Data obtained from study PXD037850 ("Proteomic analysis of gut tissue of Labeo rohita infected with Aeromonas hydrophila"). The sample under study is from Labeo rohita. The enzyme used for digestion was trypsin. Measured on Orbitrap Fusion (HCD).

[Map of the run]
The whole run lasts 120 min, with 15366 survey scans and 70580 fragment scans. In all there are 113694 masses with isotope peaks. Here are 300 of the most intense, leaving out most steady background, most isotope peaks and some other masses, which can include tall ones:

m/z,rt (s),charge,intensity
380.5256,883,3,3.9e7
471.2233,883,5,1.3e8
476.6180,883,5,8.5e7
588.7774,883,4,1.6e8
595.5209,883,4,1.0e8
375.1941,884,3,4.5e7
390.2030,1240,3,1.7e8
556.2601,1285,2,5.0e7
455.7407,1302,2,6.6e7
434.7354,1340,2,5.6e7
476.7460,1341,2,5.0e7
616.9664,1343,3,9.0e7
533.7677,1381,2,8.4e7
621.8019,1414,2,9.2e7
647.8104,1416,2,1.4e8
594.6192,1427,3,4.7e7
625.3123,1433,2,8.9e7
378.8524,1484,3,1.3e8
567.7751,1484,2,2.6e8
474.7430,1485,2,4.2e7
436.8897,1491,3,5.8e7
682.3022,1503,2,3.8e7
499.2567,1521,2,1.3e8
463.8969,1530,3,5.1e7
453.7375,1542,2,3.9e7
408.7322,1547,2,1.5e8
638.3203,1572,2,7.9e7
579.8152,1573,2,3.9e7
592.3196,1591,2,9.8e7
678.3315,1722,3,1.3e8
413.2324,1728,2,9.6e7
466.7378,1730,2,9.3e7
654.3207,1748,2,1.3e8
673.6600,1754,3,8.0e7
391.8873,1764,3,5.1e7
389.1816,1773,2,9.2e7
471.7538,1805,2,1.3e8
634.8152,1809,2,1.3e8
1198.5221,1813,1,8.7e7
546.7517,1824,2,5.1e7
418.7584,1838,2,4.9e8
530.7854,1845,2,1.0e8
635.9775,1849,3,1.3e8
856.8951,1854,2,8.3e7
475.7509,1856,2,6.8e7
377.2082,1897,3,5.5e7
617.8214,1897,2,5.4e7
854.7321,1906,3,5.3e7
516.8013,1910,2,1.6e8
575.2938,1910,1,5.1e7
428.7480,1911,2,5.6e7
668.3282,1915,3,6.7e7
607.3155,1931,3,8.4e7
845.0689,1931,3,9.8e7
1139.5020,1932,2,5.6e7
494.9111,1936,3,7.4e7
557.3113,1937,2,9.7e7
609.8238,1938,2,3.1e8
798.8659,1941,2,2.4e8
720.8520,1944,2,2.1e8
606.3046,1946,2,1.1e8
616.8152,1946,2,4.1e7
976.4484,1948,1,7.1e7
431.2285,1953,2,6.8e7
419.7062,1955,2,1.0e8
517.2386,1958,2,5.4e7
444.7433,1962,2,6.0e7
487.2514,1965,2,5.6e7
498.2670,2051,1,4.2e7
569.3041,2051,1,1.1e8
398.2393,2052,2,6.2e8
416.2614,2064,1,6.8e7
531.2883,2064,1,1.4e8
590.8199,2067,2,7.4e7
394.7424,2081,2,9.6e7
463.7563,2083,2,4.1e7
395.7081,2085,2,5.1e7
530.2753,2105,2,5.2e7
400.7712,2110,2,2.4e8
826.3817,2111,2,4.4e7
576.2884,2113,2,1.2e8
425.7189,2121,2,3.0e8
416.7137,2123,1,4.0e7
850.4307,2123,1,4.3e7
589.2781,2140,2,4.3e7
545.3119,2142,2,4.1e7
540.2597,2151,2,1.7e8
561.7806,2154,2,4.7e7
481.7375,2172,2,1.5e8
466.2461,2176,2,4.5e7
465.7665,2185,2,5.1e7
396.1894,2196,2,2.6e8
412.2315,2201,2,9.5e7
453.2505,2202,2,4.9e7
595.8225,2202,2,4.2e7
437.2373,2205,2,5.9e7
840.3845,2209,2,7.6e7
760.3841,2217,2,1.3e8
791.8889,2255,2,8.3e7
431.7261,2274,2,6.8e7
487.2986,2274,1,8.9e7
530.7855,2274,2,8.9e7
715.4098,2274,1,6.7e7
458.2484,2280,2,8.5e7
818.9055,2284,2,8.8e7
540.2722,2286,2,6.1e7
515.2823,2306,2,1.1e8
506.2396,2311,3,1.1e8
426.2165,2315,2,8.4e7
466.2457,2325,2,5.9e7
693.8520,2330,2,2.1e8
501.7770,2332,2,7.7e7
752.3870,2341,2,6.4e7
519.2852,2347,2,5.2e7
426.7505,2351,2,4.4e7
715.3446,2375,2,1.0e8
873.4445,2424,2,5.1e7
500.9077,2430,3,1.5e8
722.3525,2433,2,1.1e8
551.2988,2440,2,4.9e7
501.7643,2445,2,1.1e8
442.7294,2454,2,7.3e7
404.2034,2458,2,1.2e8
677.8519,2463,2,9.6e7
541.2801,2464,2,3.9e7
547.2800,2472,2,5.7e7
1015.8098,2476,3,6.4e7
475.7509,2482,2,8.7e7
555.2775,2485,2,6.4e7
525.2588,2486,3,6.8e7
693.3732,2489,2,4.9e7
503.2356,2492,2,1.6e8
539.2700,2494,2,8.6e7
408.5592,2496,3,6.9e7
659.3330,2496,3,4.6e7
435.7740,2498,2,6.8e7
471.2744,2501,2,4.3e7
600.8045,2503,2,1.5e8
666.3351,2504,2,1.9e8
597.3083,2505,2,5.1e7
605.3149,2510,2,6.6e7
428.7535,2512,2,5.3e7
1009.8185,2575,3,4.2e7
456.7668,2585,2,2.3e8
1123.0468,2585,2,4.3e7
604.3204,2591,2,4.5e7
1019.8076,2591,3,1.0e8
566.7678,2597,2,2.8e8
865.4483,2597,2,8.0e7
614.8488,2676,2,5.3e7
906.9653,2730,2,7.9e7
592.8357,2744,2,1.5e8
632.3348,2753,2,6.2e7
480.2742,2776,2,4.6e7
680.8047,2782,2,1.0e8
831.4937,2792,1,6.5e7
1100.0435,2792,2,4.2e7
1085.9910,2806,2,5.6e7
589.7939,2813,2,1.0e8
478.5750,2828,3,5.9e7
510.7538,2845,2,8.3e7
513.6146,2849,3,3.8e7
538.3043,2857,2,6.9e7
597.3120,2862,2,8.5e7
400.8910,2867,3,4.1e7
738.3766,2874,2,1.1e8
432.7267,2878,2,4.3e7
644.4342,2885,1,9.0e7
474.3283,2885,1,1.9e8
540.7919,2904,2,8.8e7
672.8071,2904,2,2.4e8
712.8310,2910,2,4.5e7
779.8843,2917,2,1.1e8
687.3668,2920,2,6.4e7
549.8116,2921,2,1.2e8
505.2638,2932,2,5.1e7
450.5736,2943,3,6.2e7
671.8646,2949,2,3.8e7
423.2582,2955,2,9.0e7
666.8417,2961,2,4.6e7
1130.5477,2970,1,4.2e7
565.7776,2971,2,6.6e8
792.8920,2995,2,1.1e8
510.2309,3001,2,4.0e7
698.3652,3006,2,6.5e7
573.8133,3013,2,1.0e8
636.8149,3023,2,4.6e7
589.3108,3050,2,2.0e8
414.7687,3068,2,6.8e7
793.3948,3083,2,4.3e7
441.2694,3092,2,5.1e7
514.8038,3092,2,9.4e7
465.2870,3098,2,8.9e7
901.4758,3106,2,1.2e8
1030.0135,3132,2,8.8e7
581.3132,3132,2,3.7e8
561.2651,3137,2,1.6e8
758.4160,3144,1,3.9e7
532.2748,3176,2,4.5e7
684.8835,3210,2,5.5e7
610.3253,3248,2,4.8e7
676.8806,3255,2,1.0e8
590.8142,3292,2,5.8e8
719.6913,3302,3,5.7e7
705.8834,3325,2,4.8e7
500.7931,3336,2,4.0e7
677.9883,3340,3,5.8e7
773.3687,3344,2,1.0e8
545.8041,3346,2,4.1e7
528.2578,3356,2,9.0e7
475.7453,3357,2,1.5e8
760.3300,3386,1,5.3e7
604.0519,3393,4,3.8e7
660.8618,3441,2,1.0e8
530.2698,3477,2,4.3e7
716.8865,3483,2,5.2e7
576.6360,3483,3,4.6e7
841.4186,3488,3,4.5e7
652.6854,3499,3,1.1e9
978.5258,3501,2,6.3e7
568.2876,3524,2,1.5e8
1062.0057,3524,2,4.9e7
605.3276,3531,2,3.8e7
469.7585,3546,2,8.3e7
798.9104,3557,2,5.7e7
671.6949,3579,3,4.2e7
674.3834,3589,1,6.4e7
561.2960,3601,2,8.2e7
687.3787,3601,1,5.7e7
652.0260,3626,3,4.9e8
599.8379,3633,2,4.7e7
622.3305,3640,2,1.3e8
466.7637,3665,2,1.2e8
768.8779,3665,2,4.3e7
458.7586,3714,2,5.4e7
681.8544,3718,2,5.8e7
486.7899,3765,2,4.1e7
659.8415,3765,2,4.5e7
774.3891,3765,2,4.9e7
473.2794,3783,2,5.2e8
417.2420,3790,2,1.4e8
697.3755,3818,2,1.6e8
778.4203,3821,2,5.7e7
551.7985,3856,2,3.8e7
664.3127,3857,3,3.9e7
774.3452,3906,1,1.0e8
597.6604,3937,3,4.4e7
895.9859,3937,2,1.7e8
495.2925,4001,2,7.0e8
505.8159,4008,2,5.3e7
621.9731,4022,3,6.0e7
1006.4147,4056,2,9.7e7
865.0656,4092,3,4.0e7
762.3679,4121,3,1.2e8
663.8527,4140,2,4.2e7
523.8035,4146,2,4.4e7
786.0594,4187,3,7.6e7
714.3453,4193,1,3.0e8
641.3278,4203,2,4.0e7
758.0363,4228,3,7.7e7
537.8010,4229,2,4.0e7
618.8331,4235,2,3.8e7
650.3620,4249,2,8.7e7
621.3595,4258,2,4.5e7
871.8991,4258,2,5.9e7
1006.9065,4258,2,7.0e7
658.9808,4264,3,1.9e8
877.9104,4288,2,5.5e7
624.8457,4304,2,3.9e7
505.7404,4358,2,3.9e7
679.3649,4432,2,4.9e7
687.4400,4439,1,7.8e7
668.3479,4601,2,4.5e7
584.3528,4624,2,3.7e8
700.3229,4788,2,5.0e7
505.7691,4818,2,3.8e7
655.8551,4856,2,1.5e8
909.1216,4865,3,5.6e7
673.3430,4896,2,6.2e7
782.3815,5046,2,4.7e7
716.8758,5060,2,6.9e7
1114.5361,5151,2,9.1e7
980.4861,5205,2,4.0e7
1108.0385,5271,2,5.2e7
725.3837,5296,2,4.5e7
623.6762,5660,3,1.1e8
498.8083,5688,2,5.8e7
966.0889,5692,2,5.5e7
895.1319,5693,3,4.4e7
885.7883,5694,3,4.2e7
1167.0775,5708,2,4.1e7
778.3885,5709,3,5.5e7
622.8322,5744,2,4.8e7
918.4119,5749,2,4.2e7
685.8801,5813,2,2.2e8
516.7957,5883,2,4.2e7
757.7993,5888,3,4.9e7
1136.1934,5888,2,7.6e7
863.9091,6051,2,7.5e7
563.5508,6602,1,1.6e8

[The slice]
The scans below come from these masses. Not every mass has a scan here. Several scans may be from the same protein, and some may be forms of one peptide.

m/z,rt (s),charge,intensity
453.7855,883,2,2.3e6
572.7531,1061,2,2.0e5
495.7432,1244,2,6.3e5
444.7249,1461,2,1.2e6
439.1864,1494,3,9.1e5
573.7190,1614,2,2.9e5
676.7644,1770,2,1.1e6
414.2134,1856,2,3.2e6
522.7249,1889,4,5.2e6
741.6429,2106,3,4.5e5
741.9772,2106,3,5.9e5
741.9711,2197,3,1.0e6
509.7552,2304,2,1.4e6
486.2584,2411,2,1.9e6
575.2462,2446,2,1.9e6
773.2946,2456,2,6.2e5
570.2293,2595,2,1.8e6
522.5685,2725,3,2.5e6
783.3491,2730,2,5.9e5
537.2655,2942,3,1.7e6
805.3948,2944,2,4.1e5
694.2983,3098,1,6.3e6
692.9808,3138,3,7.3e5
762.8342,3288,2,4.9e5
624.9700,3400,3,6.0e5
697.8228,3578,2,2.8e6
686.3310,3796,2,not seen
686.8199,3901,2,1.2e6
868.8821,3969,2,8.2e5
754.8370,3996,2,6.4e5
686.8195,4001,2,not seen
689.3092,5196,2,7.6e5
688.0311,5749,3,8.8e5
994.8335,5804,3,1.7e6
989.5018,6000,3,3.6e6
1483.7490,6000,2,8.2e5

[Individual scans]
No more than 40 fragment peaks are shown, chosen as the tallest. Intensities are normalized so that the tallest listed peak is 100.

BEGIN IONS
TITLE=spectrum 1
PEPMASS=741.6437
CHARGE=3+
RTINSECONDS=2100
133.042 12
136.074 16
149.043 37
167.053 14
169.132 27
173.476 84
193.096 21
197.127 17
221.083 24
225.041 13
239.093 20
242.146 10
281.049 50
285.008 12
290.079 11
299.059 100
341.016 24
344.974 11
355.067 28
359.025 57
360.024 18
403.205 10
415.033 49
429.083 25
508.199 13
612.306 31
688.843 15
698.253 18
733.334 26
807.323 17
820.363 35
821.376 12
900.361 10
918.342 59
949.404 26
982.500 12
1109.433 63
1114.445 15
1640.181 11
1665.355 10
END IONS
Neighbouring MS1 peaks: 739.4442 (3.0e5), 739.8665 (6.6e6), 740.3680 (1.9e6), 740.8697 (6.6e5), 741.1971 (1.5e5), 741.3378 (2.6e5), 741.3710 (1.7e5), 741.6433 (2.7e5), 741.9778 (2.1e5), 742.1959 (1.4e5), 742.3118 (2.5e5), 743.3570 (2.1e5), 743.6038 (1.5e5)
Best hit: GYSGAHC[Carbamidomethyl]GQPVC[Carbamidomethyl]ESGC[Carbamidomethyl]LNGGR (0.90)
Peak assignments:
733.334	y7
820.363	y8
949.404	y9
1109.433	y10
918.342	b9
508.199	b10^2+
193.096	a2
133.042	imm. C(cam)
136.074	imm. Y

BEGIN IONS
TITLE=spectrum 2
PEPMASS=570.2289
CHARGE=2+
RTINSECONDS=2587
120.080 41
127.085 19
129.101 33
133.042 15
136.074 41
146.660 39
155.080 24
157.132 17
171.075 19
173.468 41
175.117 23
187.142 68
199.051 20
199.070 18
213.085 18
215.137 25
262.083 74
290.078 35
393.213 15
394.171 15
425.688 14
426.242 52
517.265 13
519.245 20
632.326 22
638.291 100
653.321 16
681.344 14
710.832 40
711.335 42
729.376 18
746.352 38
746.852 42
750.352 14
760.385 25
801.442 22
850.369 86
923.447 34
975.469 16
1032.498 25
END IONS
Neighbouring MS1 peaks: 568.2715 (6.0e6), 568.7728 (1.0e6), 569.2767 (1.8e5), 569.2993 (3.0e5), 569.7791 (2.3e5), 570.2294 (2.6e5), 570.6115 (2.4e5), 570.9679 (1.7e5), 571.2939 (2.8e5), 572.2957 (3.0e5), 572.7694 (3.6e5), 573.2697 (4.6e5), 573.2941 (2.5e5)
Best hit: C[Carbamidomethyl]EPDPFC[Carbamidomethyl]SK (0.90)
Peak assignments:
394.171	y3
638.291	y5
850.369	y7
425.688	y7^2+
290.078	b2
129.101	y1-H2O
133.042	a1
262.083	a2
120.080	imm. F
Another precursor seems to contribute: TLYQIQSER/2 at m/z 569.30, with y1 175.117, b2 215.137, y4 519.245, y5 632.326, y6 760.385, y7 923.447

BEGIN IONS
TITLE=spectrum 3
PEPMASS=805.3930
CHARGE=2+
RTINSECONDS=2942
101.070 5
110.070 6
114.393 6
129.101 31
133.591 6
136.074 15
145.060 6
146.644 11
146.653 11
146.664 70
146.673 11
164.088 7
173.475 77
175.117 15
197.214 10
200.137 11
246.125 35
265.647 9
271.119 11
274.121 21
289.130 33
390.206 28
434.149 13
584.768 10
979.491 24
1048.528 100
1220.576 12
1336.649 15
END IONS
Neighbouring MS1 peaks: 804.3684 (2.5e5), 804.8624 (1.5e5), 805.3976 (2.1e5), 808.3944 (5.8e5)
Best hit: C[Carbamidomethyl]IC[Carbamidomethyl]KPGYLLDGTGR (0.90)
Peak assignments:
175.117	y1
390.206	y4
1048.528	y10
1336.649	y12
274.121	b2
434.149	b3
1220.576	b10
246.125	a2
289.130	int C[Carbamidomethyl]K
136.074	imm. Y

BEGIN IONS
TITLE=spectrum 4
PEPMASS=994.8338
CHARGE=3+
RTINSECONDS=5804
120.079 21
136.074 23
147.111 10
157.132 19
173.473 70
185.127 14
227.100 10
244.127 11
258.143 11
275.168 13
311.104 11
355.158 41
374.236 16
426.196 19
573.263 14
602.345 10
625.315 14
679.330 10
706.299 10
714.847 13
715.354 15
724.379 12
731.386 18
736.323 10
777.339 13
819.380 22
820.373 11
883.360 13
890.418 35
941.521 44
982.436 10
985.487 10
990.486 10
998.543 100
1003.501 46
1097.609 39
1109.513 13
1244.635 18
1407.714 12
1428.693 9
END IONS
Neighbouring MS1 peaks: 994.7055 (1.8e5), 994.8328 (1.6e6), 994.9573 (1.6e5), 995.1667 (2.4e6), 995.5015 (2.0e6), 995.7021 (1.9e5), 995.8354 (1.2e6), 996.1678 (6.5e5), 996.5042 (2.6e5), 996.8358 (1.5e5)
Best hit: AILGGEYDALPEQAFYM[Oxidation]VGPIEEVVQK (0.99)
Peak assignments:
147.111	y1
275.168	y2
374.236	y3
602.345	y5
731.386	y6
941.521	y8
998.543	y9
1097.609	y10
1244.635	y11
1407.714	y12
990.486	y17^2+
185.127	b2
819.380	b8
890.418	b9
1003.501	b10
1428.693	b14
258.143	y2-NH3
985.487	b10-H2O
157.132	a2
227.100	int PE
311.104	int YM[Oxidation]
355.158	int PEQ
426.196	int PEQA
573.263	int PEQAF
736.323	int PEQAFY
120.079	imm. F
136.074	imm. Y

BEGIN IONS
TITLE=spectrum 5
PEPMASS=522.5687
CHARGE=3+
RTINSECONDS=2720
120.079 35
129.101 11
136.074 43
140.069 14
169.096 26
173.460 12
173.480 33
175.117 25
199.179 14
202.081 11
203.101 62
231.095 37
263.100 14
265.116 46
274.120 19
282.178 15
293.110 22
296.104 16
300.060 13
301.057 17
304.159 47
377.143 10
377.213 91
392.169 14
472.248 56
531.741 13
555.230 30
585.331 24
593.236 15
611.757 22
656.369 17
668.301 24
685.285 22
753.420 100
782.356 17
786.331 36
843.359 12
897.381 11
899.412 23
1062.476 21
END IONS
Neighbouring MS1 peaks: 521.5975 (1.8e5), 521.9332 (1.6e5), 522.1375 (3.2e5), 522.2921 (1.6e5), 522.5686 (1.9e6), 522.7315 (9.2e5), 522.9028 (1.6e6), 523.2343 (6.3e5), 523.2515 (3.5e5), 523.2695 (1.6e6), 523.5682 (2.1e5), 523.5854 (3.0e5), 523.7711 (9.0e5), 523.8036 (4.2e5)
Best hit: TELC[Carbamidomethyl]YLTHEDER (0.99)
Peak assignments:
175.117	y1
304.159	y2
685.285	y5
786.331	y6
899.412	y7
1062.476	y8
531.741	y8^2+
611.757	y9^2+
668.301	y10^2+
231.095	b2
203.101	a2
136.074	imm. Y
Another precursor seems to contribute: YEPALPAER/2 at m/z 523.27, with b2 293.110, y4 472.248, y5 585.331, y6 656.369, y7 753.420

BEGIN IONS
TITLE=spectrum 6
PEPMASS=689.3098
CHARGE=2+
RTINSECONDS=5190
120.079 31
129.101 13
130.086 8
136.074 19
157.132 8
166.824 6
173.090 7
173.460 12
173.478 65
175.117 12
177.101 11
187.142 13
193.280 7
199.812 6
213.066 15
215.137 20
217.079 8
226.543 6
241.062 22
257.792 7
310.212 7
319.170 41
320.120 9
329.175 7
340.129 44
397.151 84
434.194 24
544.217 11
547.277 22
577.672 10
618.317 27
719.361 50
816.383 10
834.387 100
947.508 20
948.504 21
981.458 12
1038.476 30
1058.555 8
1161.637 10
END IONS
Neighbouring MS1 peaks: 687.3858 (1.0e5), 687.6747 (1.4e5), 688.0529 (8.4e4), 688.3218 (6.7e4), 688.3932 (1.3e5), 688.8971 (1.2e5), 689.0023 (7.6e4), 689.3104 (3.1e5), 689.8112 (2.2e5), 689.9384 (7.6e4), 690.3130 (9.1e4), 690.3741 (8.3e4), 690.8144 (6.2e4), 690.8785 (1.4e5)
Best hit: C[Pyro-carbamidomethyl]PVGFDTALDGSR (0.75)
Peak assignments:
175.117	y1
319.170	y3
434.194	y4
547.277	y5
618.317	y6
719.361	y7
834.387	y8
981.458	y9
1038.476	y10
241.062	b2
340.129	b3
397.151	b4
544.217	b5
816.383	y8-H2O
213.066	a2
173.090	int TA
217.079	int DT
320.120	int GFD
120.079	imm. F

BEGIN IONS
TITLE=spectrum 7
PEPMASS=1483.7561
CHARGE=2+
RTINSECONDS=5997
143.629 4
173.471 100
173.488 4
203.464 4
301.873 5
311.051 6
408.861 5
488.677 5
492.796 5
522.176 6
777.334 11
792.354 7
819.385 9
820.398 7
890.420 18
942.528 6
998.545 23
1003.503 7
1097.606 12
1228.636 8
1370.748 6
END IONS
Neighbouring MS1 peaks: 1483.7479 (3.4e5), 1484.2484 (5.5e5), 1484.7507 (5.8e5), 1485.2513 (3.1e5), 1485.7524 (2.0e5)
Against scan 4, this peptide measures about 15.98 Da lighter. Recurring here: that scan's b8, b9, b10, y9 and y10.
Best hit: AILGGEYDALPEQAFYMVGPIEEVVQK (0.60)
Peak assignments:
998.545	y9
1097.606	y10
819.385	b8
890.420	b9
1003.503	b10

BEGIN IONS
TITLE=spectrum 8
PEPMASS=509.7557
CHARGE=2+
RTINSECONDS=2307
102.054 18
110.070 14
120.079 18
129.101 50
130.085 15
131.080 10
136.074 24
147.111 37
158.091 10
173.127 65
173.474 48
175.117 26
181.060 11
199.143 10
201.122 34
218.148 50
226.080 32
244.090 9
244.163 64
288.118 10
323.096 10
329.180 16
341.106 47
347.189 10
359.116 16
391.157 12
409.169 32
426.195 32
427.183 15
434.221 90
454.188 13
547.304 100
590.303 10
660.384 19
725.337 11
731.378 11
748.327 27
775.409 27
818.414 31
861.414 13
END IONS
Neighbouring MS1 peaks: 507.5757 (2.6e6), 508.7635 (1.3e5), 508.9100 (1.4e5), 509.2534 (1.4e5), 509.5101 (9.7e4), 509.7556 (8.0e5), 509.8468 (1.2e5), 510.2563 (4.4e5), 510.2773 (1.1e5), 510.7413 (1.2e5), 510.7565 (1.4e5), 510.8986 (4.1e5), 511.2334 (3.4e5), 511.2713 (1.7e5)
Best hit: ENDIISEAK (0.99)
Peak assignments:
147.111	y1
218.148	y2
347.189	y3
434.221	y4
547.304	y5
660.384	y6
775.409	y7
244.090	b2
359.116	b3
129.101	y1-H2O
130.085	y1-NH3
201.122	y2-NH3
329.180	y3-H2O
226.080	b2-H2O
341.106	b3-H2O
454.188	b4-H2O
102.054	a1
288.118	int SEA

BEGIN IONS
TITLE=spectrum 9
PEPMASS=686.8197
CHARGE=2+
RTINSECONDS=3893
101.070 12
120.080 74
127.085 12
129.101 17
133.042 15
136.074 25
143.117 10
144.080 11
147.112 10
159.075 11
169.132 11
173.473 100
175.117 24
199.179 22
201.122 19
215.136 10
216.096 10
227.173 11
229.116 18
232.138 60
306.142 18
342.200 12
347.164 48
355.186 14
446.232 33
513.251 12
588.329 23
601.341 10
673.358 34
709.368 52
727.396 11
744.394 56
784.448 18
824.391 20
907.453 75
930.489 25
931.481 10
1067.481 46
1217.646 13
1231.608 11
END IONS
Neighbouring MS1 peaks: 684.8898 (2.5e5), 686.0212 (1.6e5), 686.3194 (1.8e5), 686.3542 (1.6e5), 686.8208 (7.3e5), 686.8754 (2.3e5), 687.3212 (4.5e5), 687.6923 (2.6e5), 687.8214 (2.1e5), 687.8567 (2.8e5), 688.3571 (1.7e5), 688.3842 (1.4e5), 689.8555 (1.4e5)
Best hit: TGFC[Carbamidomethyl]YANIVN[Deamidated]GR (0.99)
Peak assignments:
175.117	y1
232.138	y2
347.164	y3
446.232	y4
673.358	y6
744.394	y7
907.453	y8
1067.481	y9
159.075	b2
306.142	b3
120.080	imm. F
133.042	imm. C(cam)
136.074	imm. Y

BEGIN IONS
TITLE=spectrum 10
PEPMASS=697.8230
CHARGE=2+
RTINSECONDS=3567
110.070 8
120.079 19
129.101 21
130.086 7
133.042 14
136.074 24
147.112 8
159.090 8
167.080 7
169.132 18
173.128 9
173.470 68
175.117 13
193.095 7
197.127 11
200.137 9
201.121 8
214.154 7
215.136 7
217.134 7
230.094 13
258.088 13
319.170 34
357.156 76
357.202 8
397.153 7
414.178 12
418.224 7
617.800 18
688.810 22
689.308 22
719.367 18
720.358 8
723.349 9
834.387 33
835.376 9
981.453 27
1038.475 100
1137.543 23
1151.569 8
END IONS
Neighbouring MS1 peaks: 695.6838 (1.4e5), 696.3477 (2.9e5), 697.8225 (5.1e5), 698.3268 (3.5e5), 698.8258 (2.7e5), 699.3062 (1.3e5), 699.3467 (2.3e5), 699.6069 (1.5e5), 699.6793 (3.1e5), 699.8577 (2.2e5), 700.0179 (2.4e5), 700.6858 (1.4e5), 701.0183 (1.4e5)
Best hit: C[Carbamidomethyl]PVGFDTALDGSR (0.99)
Peak assignments:
175.117	y1
319.170	y3
719.367	y7
834.387	y8
981.453	y9
1038.475	y10
1137.543	y11
617.800	y12^2+
258.088	b2
357.156	b3
414.178	b4
133.042	a1
230.094	a2
688.810	p-H2O^2+
689.308	p-NH3^2+
169.132	int PV-CO
197.127	int PV
120.079	imm. F

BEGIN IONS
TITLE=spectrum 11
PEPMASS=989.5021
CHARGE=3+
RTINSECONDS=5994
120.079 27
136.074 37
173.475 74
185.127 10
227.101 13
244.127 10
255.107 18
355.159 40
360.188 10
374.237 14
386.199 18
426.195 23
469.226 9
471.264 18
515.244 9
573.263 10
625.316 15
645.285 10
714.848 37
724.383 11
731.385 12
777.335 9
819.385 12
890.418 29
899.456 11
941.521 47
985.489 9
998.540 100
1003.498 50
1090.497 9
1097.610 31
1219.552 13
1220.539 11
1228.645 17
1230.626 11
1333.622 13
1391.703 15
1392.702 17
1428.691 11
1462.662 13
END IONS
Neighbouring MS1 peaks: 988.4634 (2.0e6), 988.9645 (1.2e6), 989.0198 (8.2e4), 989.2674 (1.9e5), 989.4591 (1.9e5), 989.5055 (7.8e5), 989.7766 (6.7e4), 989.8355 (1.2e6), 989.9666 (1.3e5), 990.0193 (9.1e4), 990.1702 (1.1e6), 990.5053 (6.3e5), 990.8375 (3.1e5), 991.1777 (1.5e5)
Relative to scan 4, the neutral mass is about 16.00 Da lighter. Shared peaks include scan 4's b9, b10, b14, y3, y6, y8, y9 and y10. Moved by the same mass: that scan's y11 to 1228.645, y12 to 1391.703.
Best hit: AILGGEYDALPEQAFYMVGPIEEVVQK (0.90)
Peak assignments:
374.237	y3
731.385	y6
941.521	y8
471.264	y8^2+
998.540	y9
1097.610	y10
1228.645	y11
1391.703	y12
185.127	b2
819.385	b8
890.418	b9
1003.498	b10
1428.691	b14
985.489	b10-H2O
227.101	int PE
355.159	int PEQ
426.195	int PEQA
469.226	int PIEE
573.263	int PEQAF
120.079	imm. F
136.074	imm. Y
1392.702	y12 13C

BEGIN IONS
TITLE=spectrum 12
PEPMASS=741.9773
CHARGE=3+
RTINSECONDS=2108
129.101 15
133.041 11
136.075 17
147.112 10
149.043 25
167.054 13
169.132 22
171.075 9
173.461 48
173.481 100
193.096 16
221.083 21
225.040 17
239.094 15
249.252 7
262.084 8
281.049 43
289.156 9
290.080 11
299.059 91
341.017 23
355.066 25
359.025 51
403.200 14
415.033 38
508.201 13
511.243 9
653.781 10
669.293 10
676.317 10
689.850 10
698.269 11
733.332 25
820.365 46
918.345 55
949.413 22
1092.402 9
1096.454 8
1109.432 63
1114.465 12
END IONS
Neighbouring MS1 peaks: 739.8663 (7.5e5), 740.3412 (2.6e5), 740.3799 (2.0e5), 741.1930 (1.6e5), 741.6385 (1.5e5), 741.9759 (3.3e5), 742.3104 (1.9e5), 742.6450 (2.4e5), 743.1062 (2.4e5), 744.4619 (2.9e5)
Best hit: GYSGAHC[Carbamidomethyl]GQPVC[Carbamidomethyl]ESGC[Carbamidomethyl]LNGGR at M+1 (0.90)
Peak assignments:
289.156	y3
403.200	y4
676.317	y6
733.332	y7
820.365	y8
949.413	y9
1109.432	y10
918.345	b9
508.201	b10^2+
1114.465	b11
1092.402	y10-NH3
1096.454	b11-H2O
193.096	a2
133.041	imm. C(cam)
136.075	imm. Y

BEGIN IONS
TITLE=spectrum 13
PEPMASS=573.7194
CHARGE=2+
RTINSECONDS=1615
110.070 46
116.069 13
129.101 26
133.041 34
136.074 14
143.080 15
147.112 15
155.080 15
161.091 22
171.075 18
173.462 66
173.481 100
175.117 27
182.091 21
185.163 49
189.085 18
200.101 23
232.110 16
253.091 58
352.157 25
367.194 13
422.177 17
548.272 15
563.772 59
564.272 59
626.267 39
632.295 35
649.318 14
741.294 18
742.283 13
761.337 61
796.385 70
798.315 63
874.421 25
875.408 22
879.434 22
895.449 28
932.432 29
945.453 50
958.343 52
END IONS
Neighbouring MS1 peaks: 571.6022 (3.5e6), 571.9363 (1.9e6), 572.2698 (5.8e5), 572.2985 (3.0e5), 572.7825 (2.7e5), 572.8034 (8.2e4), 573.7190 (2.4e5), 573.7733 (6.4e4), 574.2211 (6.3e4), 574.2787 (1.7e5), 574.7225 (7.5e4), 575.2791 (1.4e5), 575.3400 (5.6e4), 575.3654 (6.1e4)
Best hit: STC[Carbamidomethyl]GDGFC[Carbamidomethyl]SR (0.99)
Peak assignments:
175.117	y1
422.177	y3
626.267	y5
741.294	y6
798.315	y7
958.343	y8
189.085	b2
171.075	b2-H2O
161.091	a2
133.041	imm. C(cam)

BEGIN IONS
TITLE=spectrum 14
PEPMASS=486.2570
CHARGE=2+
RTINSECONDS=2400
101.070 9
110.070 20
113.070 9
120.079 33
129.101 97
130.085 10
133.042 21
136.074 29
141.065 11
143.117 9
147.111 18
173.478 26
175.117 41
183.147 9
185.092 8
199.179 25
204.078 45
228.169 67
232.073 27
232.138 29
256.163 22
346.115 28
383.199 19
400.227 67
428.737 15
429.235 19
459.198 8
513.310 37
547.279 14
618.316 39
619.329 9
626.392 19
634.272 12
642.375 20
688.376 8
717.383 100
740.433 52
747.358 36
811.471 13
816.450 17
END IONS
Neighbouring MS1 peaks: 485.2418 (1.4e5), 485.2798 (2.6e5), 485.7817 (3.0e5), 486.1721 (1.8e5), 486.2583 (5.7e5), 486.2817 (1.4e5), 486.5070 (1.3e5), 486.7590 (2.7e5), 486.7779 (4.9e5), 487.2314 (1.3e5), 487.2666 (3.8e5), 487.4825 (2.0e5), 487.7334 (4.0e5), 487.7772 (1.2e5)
Best hit: C[Carbamidomethyl]ANLLPQR (0.99)
Peak assignments:
175.117	y1
400.227	y3
513.310	y4
626.392	y5
740.433	y6
811.471	y7
232.073	b2
346.115	b3
459.198	b4
383.199	y3-NH3
133.042	a1
204.078	a2
101.070	imm. Q

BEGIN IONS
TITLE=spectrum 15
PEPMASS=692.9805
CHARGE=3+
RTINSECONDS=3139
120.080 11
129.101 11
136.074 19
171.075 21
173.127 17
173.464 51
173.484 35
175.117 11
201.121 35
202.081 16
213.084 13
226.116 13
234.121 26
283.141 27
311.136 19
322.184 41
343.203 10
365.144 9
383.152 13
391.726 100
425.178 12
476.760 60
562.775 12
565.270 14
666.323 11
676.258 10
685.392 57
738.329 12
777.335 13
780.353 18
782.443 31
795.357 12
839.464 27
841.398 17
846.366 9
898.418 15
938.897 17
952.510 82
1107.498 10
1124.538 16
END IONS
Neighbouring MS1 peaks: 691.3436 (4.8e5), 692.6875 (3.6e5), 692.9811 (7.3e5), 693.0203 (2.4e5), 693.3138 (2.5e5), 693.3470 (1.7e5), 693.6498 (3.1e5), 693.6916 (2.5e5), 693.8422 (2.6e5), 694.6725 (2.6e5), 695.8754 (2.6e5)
Best hit: ISPDLC[Carbamidomethyl]GHGTC[Carbamidomethyl]VNTAGDFR (0.90)
Peak assignments:
175.117	y1
322.184	y2
565.270	y5
283.141	y5^2+
666.323	y6
780.353	y7
938.897	y17^2+
201.121	b2
173.127	a2
120.080	imm. F

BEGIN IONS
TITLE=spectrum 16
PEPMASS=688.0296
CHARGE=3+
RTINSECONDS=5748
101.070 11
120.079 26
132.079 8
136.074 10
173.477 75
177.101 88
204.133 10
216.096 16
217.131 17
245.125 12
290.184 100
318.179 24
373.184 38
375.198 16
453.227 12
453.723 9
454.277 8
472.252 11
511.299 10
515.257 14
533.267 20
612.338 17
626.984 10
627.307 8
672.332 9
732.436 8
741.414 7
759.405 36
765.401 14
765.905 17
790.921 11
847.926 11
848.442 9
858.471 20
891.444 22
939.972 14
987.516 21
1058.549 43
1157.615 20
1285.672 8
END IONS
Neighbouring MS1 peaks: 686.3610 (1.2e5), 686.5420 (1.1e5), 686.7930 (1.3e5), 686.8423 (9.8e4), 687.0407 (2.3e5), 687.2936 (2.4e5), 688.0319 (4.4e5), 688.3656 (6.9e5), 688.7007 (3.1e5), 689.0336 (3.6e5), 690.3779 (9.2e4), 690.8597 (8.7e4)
Best hit: [Carbamidomethyl]-FLSQPFQVAEVFTGHLGK (0.70)
Peak assignments:
204.133	y2
454.277	y4
511.299	y5
612.338	y6
759.405	y7
858.471	y8
987.516	y9
1058.549	y10
1157.615	y11
1285.672	y12
765.401	y14^2+
318.179	b2
533.267	b4
515.257	b4-H2O
177.101	a1
290.184	a2
216.096	int SQ
217.131	int PF-CO
245.125	int PF
373.184	int QPF
375.198	int FQV
472.252	int PFQV
672.332	int PFQVAE
101.070	imm. Q
120.079	imm. F
765.905	y14^2+ 13C

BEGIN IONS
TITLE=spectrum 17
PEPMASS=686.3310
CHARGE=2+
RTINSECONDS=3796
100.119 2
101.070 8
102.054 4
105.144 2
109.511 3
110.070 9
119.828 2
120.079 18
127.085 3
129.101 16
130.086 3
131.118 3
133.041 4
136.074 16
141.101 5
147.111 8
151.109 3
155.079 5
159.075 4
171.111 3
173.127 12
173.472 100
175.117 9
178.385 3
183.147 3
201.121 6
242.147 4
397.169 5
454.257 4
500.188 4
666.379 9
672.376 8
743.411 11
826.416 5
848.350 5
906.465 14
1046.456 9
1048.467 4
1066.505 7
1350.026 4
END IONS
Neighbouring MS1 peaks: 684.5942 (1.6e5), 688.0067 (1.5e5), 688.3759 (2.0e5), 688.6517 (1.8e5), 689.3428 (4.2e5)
Compared with scan 9, the neutral mass is about 0.98 Da lighter. Shared peaks include that scan's b2 and y1. Moved by the same mass: that scan's y6 to 672.376, y7 to 743.411, y8 to 906.465, y9 to 1066.505.
Best hit: TGFC[Carbamidomethyl]YANIVNGR (0.99)
Peak assignments:
175.117	y1
672.376	y6
743.411	y7
906.465	y8
1066.505	y9
159.075	b2
120.079	imm. F
133.041	imm. C(cam)
136.074	imm. Y

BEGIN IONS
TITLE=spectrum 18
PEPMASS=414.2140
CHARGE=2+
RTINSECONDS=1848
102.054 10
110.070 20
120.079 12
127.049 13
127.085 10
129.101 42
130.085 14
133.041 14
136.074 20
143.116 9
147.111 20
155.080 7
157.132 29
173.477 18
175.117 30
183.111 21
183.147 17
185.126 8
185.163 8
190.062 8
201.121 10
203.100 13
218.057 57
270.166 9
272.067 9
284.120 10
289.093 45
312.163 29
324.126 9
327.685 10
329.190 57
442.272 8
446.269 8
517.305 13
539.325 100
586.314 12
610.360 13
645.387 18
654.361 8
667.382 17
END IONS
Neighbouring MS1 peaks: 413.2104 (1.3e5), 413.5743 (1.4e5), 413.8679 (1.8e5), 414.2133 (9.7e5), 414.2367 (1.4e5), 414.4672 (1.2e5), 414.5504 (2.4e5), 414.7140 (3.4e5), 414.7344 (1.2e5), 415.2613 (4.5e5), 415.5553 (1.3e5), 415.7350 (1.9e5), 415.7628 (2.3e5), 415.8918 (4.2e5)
Best hit: C[Carbamidomethyl]GAPLPGR (0.99)
Peak assignments:
175.117	y1
329.190	y3
442.272	y4
539.325	y5
270.166	y5^2+
610.360	y6
667.382	y7
218.057	b2
289.093	b3
312.163	y3-NH3
133.041	a1
190.062	a2
127.085	int PG-CO
155.080	int PG

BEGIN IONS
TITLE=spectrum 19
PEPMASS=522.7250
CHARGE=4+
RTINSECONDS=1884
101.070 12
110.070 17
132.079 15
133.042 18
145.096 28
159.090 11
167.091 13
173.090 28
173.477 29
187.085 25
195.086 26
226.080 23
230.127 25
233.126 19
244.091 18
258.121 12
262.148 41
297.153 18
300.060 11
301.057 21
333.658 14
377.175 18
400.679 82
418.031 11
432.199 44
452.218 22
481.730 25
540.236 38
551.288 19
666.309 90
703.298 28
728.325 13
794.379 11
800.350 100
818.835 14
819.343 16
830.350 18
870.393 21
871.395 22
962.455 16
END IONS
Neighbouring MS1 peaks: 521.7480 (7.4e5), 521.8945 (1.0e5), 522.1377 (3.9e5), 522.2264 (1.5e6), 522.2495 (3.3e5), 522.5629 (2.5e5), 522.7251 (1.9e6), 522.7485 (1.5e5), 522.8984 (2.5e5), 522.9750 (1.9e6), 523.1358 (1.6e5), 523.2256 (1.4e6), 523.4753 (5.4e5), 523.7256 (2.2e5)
Best hit: AWGHPC[Carbamidomethyl]EQC[Carbamidomethyl]PAQPHPC[Carbamidomethyl]R (0.90)
Peak assignments:
432.199	y3
666.309	y5
333.658	y5^2+
962.455	y8
481.730	y8^2+
818.835	y13^2+
258.121	b2
230.127	a2
297.153	int PAQ
101.070	imm. Q
110.070	imm. H
133.042	imm. C(cam)
159.090	imm. W
819.343	y13^2+ 13C
Another precursor seems to contribute: ENPYYDSR/2 at m/z 522.23, with b2 244.091, y2 262.148, y3 377.175, y4 540.236, y5 703.298, y6 800.350

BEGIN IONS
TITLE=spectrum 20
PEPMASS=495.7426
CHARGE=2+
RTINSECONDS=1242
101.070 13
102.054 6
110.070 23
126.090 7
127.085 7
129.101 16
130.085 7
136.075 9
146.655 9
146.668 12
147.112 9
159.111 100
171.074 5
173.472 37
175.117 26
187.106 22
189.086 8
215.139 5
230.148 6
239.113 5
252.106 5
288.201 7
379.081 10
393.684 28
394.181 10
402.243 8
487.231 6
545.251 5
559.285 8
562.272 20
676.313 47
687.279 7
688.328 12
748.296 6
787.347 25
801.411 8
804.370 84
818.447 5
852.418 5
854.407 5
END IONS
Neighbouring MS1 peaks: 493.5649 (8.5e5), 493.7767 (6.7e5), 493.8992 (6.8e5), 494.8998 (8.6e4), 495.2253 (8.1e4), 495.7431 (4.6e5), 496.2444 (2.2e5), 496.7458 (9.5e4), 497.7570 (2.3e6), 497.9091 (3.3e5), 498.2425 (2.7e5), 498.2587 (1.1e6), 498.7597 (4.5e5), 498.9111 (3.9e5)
Best hit: SVQNC[Carbamidomethyl]NIR (0.99)
Peak assignments:
175.117	y1
288.201	y2
402.243	y3
562.272	y4
676.313	y5
804.370	y6
187.106	b2
787.347	y6-NH3
159.111	a2
101.070	imm. Q

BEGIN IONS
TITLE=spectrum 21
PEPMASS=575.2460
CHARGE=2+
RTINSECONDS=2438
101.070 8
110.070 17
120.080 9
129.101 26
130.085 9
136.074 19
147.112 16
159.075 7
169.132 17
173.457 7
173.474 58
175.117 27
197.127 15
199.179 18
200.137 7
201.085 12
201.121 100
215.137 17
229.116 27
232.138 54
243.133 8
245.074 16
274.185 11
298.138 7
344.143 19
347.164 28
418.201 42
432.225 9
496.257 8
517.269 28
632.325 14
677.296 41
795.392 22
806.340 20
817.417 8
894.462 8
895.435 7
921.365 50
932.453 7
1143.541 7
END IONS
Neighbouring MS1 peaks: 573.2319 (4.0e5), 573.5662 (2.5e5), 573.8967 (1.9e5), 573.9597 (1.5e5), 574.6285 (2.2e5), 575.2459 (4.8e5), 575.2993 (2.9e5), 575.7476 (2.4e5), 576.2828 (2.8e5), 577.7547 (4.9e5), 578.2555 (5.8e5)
Best hit: DLDEC[Carbamidomethyl]VAN[Deamidated]GR (0.99)
Peak assignments:
175.117	y1
232.138	y2
347.164	y3
418.201	y4
517.269	y5
677.296	y6
806.340	y7
921.365	y8
229.116	b2
344.143	b3
201.121	a2
245.074	int DE

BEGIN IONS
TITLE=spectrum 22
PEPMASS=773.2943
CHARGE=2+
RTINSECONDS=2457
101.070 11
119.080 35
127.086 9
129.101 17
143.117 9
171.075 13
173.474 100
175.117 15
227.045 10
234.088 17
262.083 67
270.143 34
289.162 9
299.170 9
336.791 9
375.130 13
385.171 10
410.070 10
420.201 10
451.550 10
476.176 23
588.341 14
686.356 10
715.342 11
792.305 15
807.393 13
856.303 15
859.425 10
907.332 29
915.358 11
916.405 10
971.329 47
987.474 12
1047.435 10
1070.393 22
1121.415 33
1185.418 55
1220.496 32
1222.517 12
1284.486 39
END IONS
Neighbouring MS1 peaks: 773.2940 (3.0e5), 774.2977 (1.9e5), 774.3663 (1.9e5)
Best hit: TC[Carbamidomethyl]VDVDEC[Carbamidomethyl]M[Oxidation]MNR (0.90) or TC[Carbamidomethyl]VDVDEC[Carbamidomethyl]MM[Oxidation]NR (0.10)
Peak assignments, assuming the first:
175.117	y1
289.162	y2
420.201	y3
856.303	y6
971.329	y7
1070.393	y8
1185.418	y9
1284.486	y10
262.083	b2
476.176	b4
792.305	y6-CH4SO
907.332	y7-CH4SO
1220.496	y10-CH4SO
234.088	a2
375.130	int C[Carbamidomethyl]VD

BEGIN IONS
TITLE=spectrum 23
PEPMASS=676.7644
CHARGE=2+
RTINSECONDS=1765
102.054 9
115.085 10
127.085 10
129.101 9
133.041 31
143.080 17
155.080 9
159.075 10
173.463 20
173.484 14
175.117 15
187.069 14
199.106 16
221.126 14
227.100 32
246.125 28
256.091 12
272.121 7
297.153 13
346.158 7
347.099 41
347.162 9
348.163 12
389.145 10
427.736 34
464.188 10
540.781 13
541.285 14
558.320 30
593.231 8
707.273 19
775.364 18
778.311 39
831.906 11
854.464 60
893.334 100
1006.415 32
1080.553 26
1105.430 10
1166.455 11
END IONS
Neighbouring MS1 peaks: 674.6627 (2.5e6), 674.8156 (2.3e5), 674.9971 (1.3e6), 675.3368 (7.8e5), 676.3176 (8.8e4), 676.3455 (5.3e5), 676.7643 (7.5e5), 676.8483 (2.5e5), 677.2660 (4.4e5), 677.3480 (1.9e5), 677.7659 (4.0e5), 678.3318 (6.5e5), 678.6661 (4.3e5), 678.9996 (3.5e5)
Best hit: GEC[Carbamidomethyl]IDANEC[Carbamidomethyl]ER (0.99)
Peak assignments:
175.117	y1
464.188	y3
593.231	y4
707.273	y5
778.311	y6
893.334	y7
1006.415	y8
1166.455	y9
187.069	b2
347.099	b3
159.075	a2
389.145	int C[Carbamidomethyl]ID
102.054	imm. E
133.041	imm. C(cam)
Another precursor seems to contribute: AAEPEPAQPVQSK/2 at m/z 676.35, with b2 143.080, b3 272.121, y5 558.320, y8 854.464, y10 1080.553

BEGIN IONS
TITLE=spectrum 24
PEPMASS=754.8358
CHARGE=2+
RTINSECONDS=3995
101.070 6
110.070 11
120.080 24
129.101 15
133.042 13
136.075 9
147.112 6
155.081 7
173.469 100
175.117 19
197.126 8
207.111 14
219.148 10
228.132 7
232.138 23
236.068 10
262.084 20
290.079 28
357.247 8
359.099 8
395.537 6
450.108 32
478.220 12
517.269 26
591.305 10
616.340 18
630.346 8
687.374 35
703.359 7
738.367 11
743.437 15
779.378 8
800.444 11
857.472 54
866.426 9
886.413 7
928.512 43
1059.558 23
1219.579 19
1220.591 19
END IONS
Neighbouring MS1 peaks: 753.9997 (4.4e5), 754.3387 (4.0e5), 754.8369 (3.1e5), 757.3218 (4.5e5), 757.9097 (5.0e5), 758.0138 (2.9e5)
Best hit: C[Carbamidomethyl]EC[Carbamidomethyl]MAGLAVGLDGR (0.99)
Peak assignments:
175.117	y1
232.138	y2
517.269	y5
616.340	y6
687.374	y7
857.472	y9
928.512	y10
1059.558	y11
1219.579	y12
290.079	b2
450.108	b3
133.042	a1
262.084	a2
228.132	int AVG
1220.591	y12 13C
Another precursor seems to contribute: LGEHNIDVTEGTEQFISSER/3 at m/z 754.36, with y4 478.220, y5 591.305, y6 738.367, y7 866.426

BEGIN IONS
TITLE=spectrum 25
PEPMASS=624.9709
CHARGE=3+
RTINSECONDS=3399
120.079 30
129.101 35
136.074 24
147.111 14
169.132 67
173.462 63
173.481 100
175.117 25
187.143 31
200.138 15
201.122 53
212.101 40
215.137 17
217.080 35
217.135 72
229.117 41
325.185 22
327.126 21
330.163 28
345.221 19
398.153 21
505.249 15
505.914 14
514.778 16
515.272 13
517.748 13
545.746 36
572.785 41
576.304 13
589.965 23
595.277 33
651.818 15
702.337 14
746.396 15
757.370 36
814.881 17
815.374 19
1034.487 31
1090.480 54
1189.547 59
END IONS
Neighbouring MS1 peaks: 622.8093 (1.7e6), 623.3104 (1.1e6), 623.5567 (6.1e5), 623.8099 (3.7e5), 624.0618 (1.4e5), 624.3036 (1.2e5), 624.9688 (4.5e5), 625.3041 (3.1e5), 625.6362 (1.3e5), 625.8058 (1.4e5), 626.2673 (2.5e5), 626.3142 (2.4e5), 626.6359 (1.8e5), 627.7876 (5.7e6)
Best hit: IMDPNIVGSEH[Carbamidomethyl]YDVAR (0.30) or IMDPNIVGSE[Carbamidomethyl]HYDVAR (0.05)
Peak assignments, assuming the first:
175.117	y1
345.221	y3
1090.480	y9
545.746	y9^2+
1189.547	y10
595.277	y10^2+
651.818	y11^2+
757.370	y13^2+
505.249	y13^3+
814.881	y14^2+
217.135	a2
325.185	int PNI
327.126	int DPN
136.074	imm. Y

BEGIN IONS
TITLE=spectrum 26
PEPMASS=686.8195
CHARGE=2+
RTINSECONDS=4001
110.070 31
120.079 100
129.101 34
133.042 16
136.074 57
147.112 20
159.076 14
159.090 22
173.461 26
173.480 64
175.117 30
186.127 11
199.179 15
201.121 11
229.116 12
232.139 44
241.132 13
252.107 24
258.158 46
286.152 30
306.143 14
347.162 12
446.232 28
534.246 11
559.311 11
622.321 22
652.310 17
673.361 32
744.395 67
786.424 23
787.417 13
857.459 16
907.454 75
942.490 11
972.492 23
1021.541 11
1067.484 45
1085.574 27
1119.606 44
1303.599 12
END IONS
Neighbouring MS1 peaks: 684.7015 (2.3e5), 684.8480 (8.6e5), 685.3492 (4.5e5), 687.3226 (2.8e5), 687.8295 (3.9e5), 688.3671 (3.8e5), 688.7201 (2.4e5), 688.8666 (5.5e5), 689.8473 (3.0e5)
Same precursor as scan 9, but 2 min later. Recurring here: scan 9's y1, y2, y3, y4, y6, y7, y8 and y9.
Best hit: TGFC[Carbamidomethyl]YANIVN[Deamidated]GR (0.99)
Peak assignments:
175.117	y1
232.139	y2
347.162	y3
446.232	y4
559.311	y5
673.361	y6
744.395	y7
907.454	y8
1067.484	y9
534.246	y9^2+
159.076	b2
306.143	b3
120.079	imm. F
133.042	imm. C(cam)
136.074	imm. Y

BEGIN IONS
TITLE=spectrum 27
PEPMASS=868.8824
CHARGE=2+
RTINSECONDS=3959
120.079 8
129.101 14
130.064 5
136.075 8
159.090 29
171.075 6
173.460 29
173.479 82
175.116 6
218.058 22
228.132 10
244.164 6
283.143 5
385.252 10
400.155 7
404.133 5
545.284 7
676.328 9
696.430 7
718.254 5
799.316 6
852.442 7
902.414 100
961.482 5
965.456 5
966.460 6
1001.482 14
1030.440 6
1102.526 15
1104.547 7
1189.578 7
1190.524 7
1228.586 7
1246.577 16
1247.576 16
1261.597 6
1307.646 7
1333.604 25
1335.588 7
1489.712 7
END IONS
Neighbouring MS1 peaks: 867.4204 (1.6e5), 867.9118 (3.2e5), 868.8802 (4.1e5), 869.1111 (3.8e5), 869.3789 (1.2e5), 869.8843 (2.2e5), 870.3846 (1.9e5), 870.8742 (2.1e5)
Best hit: GC[Carbamidomethyl]WSGSTVPEMC[Carbamidomethyl]PIR (0.99)
Peak assignments:
175.116	y1
385.252	y3
545.284	y4
676.328	y5
902.414	y7
1001.482	y8
1102.526	y9
1189.578	y10
1246.577	y11
1333.604	y12
218.058	b2
404.133	b3
1228.586	y11-H2O
718.254	b7-H2O
159.090	imm. W
1247.576	y11 13C

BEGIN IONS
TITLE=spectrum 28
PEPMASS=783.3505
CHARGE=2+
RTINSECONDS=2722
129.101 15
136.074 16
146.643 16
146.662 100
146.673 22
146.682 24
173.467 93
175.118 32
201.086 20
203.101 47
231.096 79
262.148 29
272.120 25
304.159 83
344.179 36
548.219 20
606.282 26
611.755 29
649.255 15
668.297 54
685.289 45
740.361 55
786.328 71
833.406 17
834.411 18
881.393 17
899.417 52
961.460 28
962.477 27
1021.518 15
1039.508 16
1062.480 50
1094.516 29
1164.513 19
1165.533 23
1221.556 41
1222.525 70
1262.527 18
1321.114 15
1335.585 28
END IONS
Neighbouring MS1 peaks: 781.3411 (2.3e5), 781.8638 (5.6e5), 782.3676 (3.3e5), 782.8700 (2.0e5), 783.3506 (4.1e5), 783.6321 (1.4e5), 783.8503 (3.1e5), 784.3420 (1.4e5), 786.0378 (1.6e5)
Same neutral mass as scan 5, in a different charge state and at about the same time. Shared peaks include scan 5's y1, y2, y5, y6, y7, y8, y9^2+ and y10^2+.
Best hit: TELC[Carbamidomethyl]YLTHEDER (0.99)
Peak assignments:
175.118	y1
304.159	y2
548.219	y4
685.289	y5
786.328	y6
899.417	y7
1062.480	y8
611.755	y9^2+
1335.585	y10
668.297	y10^2+
231.096	b2
344.179	b3
881.393	b7
1262.527	b10
649.255	b5-H2O
203.101	a2
136.074	imm. Y
Another precursor seems to contribute: EAAAGAMQNITAGDSR/2 at m/z 781.86, with b2 201.086, y2 262.148, b3 272.120, y6 606.282, y8 833.406, y9 961.460

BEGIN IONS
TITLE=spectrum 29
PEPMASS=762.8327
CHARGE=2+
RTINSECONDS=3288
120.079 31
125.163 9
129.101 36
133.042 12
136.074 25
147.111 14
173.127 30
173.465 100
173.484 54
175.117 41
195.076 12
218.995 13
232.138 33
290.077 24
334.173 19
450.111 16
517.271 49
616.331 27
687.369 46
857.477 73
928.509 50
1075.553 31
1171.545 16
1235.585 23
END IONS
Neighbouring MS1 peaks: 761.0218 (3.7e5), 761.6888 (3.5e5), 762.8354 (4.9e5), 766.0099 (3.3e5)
Against scan 24, this peptide measures about 15.99 Da heavier. Shared peaks include that scan's b3, y1, y2, y5, y6, y7, y9 and y10. Shifted by that mass: scan 24's y11 to 1075.553, y12 to 1235.585.
Best hit: C[Carbamidomethyl]EC[Carbamidomethyl]M[Oxidation]AGLAVGLDGR (0.99)
Peak assignments:
175.117	y1
232.138	y2
517.271	y5
616.331	y6
687.369	y7
857.477	y9
928.509	y10
1075.553	y11
1235.585	y12
290.077	b2
450.111	b3
133.042	a1

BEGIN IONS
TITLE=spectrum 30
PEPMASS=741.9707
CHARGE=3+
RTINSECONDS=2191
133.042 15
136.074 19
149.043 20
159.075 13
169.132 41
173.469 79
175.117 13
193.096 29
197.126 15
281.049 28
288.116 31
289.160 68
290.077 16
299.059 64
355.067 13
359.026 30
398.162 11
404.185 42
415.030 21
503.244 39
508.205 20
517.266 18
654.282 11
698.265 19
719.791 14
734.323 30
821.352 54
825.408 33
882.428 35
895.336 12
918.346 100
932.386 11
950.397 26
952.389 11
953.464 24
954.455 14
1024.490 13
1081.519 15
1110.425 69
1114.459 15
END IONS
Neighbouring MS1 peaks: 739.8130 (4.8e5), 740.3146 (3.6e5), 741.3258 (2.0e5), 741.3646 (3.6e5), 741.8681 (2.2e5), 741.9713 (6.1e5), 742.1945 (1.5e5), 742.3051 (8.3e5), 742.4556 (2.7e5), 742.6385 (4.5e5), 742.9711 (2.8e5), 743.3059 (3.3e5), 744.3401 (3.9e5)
Compared with scan 1, this peptide measures about 0.98 Da heavier. The peaks in common include scan 1's b9 and b10^2+. Shifted by that mass: scan 1's y7 to 734.323, y8 to 821.352, y9 to 950.397, y10 to 1110.425.
Best hit: GYSGAHC[Carbamidomethyl]GQPVC[Carbamidomethyl]ESGC[Carbamidomethyl]LN[Deamidated]GGR (0.99)
Peak assignments:
175.117	y1
289.160	y3
404.185	y4
517.266	y5
734.323	y7
821.352	y8
950.397	y9
1110.425	y10
918.346	b9
508.205	b10^2+
1114.459	b11
932.386	y9-H2O
193.096	a2
169.132	int PV-CO
197.126	int PV
290.077	int C[Carbamidomethyl]E
133.042	imm. C(cam)
136.074	imm. Y

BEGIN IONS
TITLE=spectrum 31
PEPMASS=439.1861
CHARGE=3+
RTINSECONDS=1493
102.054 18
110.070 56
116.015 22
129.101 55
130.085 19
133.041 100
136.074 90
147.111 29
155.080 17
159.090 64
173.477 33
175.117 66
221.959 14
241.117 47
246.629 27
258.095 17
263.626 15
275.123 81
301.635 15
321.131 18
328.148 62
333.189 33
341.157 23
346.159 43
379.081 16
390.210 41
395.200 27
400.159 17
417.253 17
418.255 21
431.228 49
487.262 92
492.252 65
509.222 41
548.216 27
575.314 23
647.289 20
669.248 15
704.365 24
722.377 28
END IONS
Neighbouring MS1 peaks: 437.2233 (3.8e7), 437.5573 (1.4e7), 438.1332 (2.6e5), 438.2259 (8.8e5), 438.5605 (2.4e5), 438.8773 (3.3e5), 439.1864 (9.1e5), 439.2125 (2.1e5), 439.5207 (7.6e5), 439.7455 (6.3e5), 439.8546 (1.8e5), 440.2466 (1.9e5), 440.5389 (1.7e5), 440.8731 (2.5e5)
Best hit: HHAYC[Carbamidomethyl]C[Carbamidomethyl]PGWK (0.99)
Peak assignments:
147.111	y1
333.189	y2
390.210	y3
487.262	y4
647.289	y5
275.123	b2
346.159	b3
509.222	b4
669.248	b5
129.101	y1-H2O
130.085	y1-NH3
328.148	b3-H2O
155.080	int PG
341.157	int PGW
110.070	imm. H
133.041	imm. C(cam)
136.074	imm. Y
159.090	imm. W

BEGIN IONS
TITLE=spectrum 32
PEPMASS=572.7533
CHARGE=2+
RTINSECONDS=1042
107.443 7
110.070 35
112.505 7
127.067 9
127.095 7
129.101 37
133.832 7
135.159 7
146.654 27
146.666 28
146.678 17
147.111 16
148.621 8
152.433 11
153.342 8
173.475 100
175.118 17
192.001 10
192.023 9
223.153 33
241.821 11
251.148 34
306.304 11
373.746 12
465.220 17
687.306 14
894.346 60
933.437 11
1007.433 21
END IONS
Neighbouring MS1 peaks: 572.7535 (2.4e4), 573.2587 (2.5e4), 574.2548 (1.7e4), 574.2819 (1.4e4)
Best hit: HLC[Carbamidomethyl]ENGVC[Carbamidomethyl]R (0.60)
Peak assignments:
175.118	y1
894.346	y7
1007.433	y8
251.148	b2
223.153	a2
110.070	imm. H

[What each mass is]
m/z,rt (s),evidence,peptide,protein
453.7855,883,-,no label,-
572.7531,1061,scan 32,HLC[Carbamidomethyl]ENGVC[Carbamidomethyl]R (uncertain),"Fibrillin-1 (A0A498M6Z5), if the peptide is right"
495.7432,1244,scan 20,SVQNC[Carbamidomethyl]NIR,Fibrillin-1 (A0A498M6Z5)
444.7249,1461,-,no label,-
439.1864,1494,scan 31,HHAYC[Carbamidomethyl]C[Carbamidomethyl]PGWK,Fibrillin-1 (A0A498M6Z5)
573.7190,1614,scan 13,STC[Carbamidomethyl]GDGFC[Carbamidomethyl]SR,Fibrillin-1 (A0A498M6Z5)
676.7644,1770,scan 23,GEC[Carbamidomethyl]IDANEC[Carbamidomethyl]ER,Fibrillin-1 (A0A498M6Z5)
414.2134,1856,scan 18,C[Carbamidomethyl]GAPLPGR,Fibrillin-1 (A0A498M6Z5)
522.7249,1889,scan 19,AWGHPC[Carbamidomethyl]EQC[Carbamidomethyl]PAQPHPC[Carbamidomethyl]R,Fibrillin-1 (A0A498M6Z5)
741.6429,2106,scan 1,GYSGAHC[Carbamidomethyl]GQPVC[Carbamidomethyl]ESGC[Carbamidomethyl]LNGGR,Fibrillin-1 (A0A498M6Z5)
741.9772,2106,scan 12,GYSGAHC[Carbamidomethyl]GQPVC[Carbamidomethyl]ESGC[Carbamidomethyl]LNGGR at M+1,Fibrillin-1 (A0A498M6Z5)
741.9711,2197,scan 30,GYSGAHC[Carbamidomethyl]GQPVC[Carbamidomethyl]ESGC[Carbamidomethyl]LN[Deamidated]GGR,Fibrillin-1 (A0A498M6Z5)
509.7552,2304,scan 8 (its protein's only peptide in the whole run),ENDIISEAK,"Alpha-1,3-mannosyl-glyco 4-beta-N-acetylglucosaminyltransferase B-like protein (A0A498LVP1) (rests on one peptide)"
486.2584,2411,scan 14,C[Carbamidomethyl]ANLLPQR,Fibrillin-1 (A0A498M6Z5)
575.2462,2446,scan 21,DLDEC[Carbamidomethyl]VAN[Deamidated]GR,Fibrillin-1 (A0A498M6Z5)
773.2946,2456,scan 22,TC[Carbamidomethyl]VDVDEC[Carbamidomethyl]M[Oxidation]MNR (site uncertain),Fibrillin-1 (A0A498M6Z5)
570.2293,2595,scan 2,C[Carbamidomethyl]EPDPFC[Carbamidomethyl]SK,Fibrillin-1 (A0A498M6Z5)
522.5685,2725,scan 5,TELC[Carbamidomethyl]YLTHEDER,Fibrillin-1 (A0A498M6Z5)
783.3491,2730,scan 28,TELC[Carbamidomethyl]YLTHEDER,Fibrillin-1 (A0A498M6Z5)
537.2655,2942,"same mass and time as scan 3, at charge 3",C[Carbamidomethyl]IC[Carbamidomethyl]KPGYLLDGTGR,Fibrillin-1 (A0A498M6Z5)
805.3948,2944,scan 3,C[Carbamidomethyl]IC[Carbamidomethyl]KPGYLLDGTGR,Fibrillin-1 (A0A498M6Z5)
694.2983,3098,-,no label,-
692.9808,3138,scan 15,ISPDLC[Carbamidomethyl]GHGTC[Carbamidomethyl]VNTAGDFR,Fibrillin-1 (A0A498M6Z5)
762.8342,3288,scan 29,C[Carbamidomethyl]EC[Carbamidomethyl]M[Oxidation]AGLAVGLDGR,Fibrillin-1 (A0A498M6Z5)
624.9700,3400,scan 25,IMDPNIVGSEH[Carbamidomethyl]YDVAR (only a guess),"ATP synthase subunit beta (A0ABQ8MC50), if the peptide is right"
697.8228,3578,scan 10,C[Carbamidomethyl]PVGFDTALDGSR,Fibrillin-1 (A0A498M6Z5)
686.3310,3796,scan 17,TGFC[Carbamidomethyl]YANIVNGR,Fibrillin-1 (A0A498M6Z5)
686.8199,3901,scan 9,TGFC[Carbamidomethyl]YANIVN[Deamidated]GR,Fibrillin-1 (A0A498M6Z5)
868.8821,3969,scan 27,GC[Carbamidomethyl]WSGSTVPEMC[Carbamidomethyl]PIR,Fibrillin-1 (A0A498M6Z5)
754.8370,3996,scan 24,C[Carbamidomethyl]EC[Carbamidomethyl]MAGLAVGLDGR,Fibrillin-1 (A0A498M6Z5)
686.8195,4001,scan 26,TGFC[Carbamidomethyl]YANIVN[Deamidated]GR,Fibrillin-1 (A0A498M6Z5)
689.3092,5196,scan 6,C[Pyro-carbamidomethyl]PVGFDTALDGSR (uncertain),"Fibrillin-1 (A0A498M6Z5), if the peptide is right"
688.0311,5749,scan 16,[Carbamidomethyl]-FLSQPFQVAEVFTGHLGK (uncertain),"ATP synthase subunit beta (A0ABQ8MC50), if the peptide is right"
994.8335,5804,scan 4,AILGGEYDALPEQAFYM[Oxidation]VGPIEEVVQK,ATP synthase subunit beta (A0ABQ8MC50)
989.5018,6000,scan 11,AILGGEYDALPEQAFYMVGPIEEVVQK,ATP synthase subunit beta (A0ABQ8MC50)
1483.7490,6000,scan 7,AILGGEYDALPEQAFYMVGPIEEVVQK (uncertain),"ATP synthase subunit beta (A0ABQ8MC50), if the peptide is right"

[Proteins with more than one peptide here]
- Scans 1, 2, 3, 5, 9, 10, 12, 13, 14, 15, 17, 18, 19, 20, 21, 22, 23, 24, 26, 27, 28, 29, 30 and 31: 18 peptides of Fibrillin-1 (ROHU_027527, A0A498M6Z5). These scans cover residues 187-196, 211-220, 239-246, 263-283, 340-356, 397-409, 415-434, 446-460, 506-516, 550-559, 616-629, 638-651, 694-705, 822-830, 887-906 and 1007-1025 of its 2589 residues. Scans 6 and 32 may belong here too.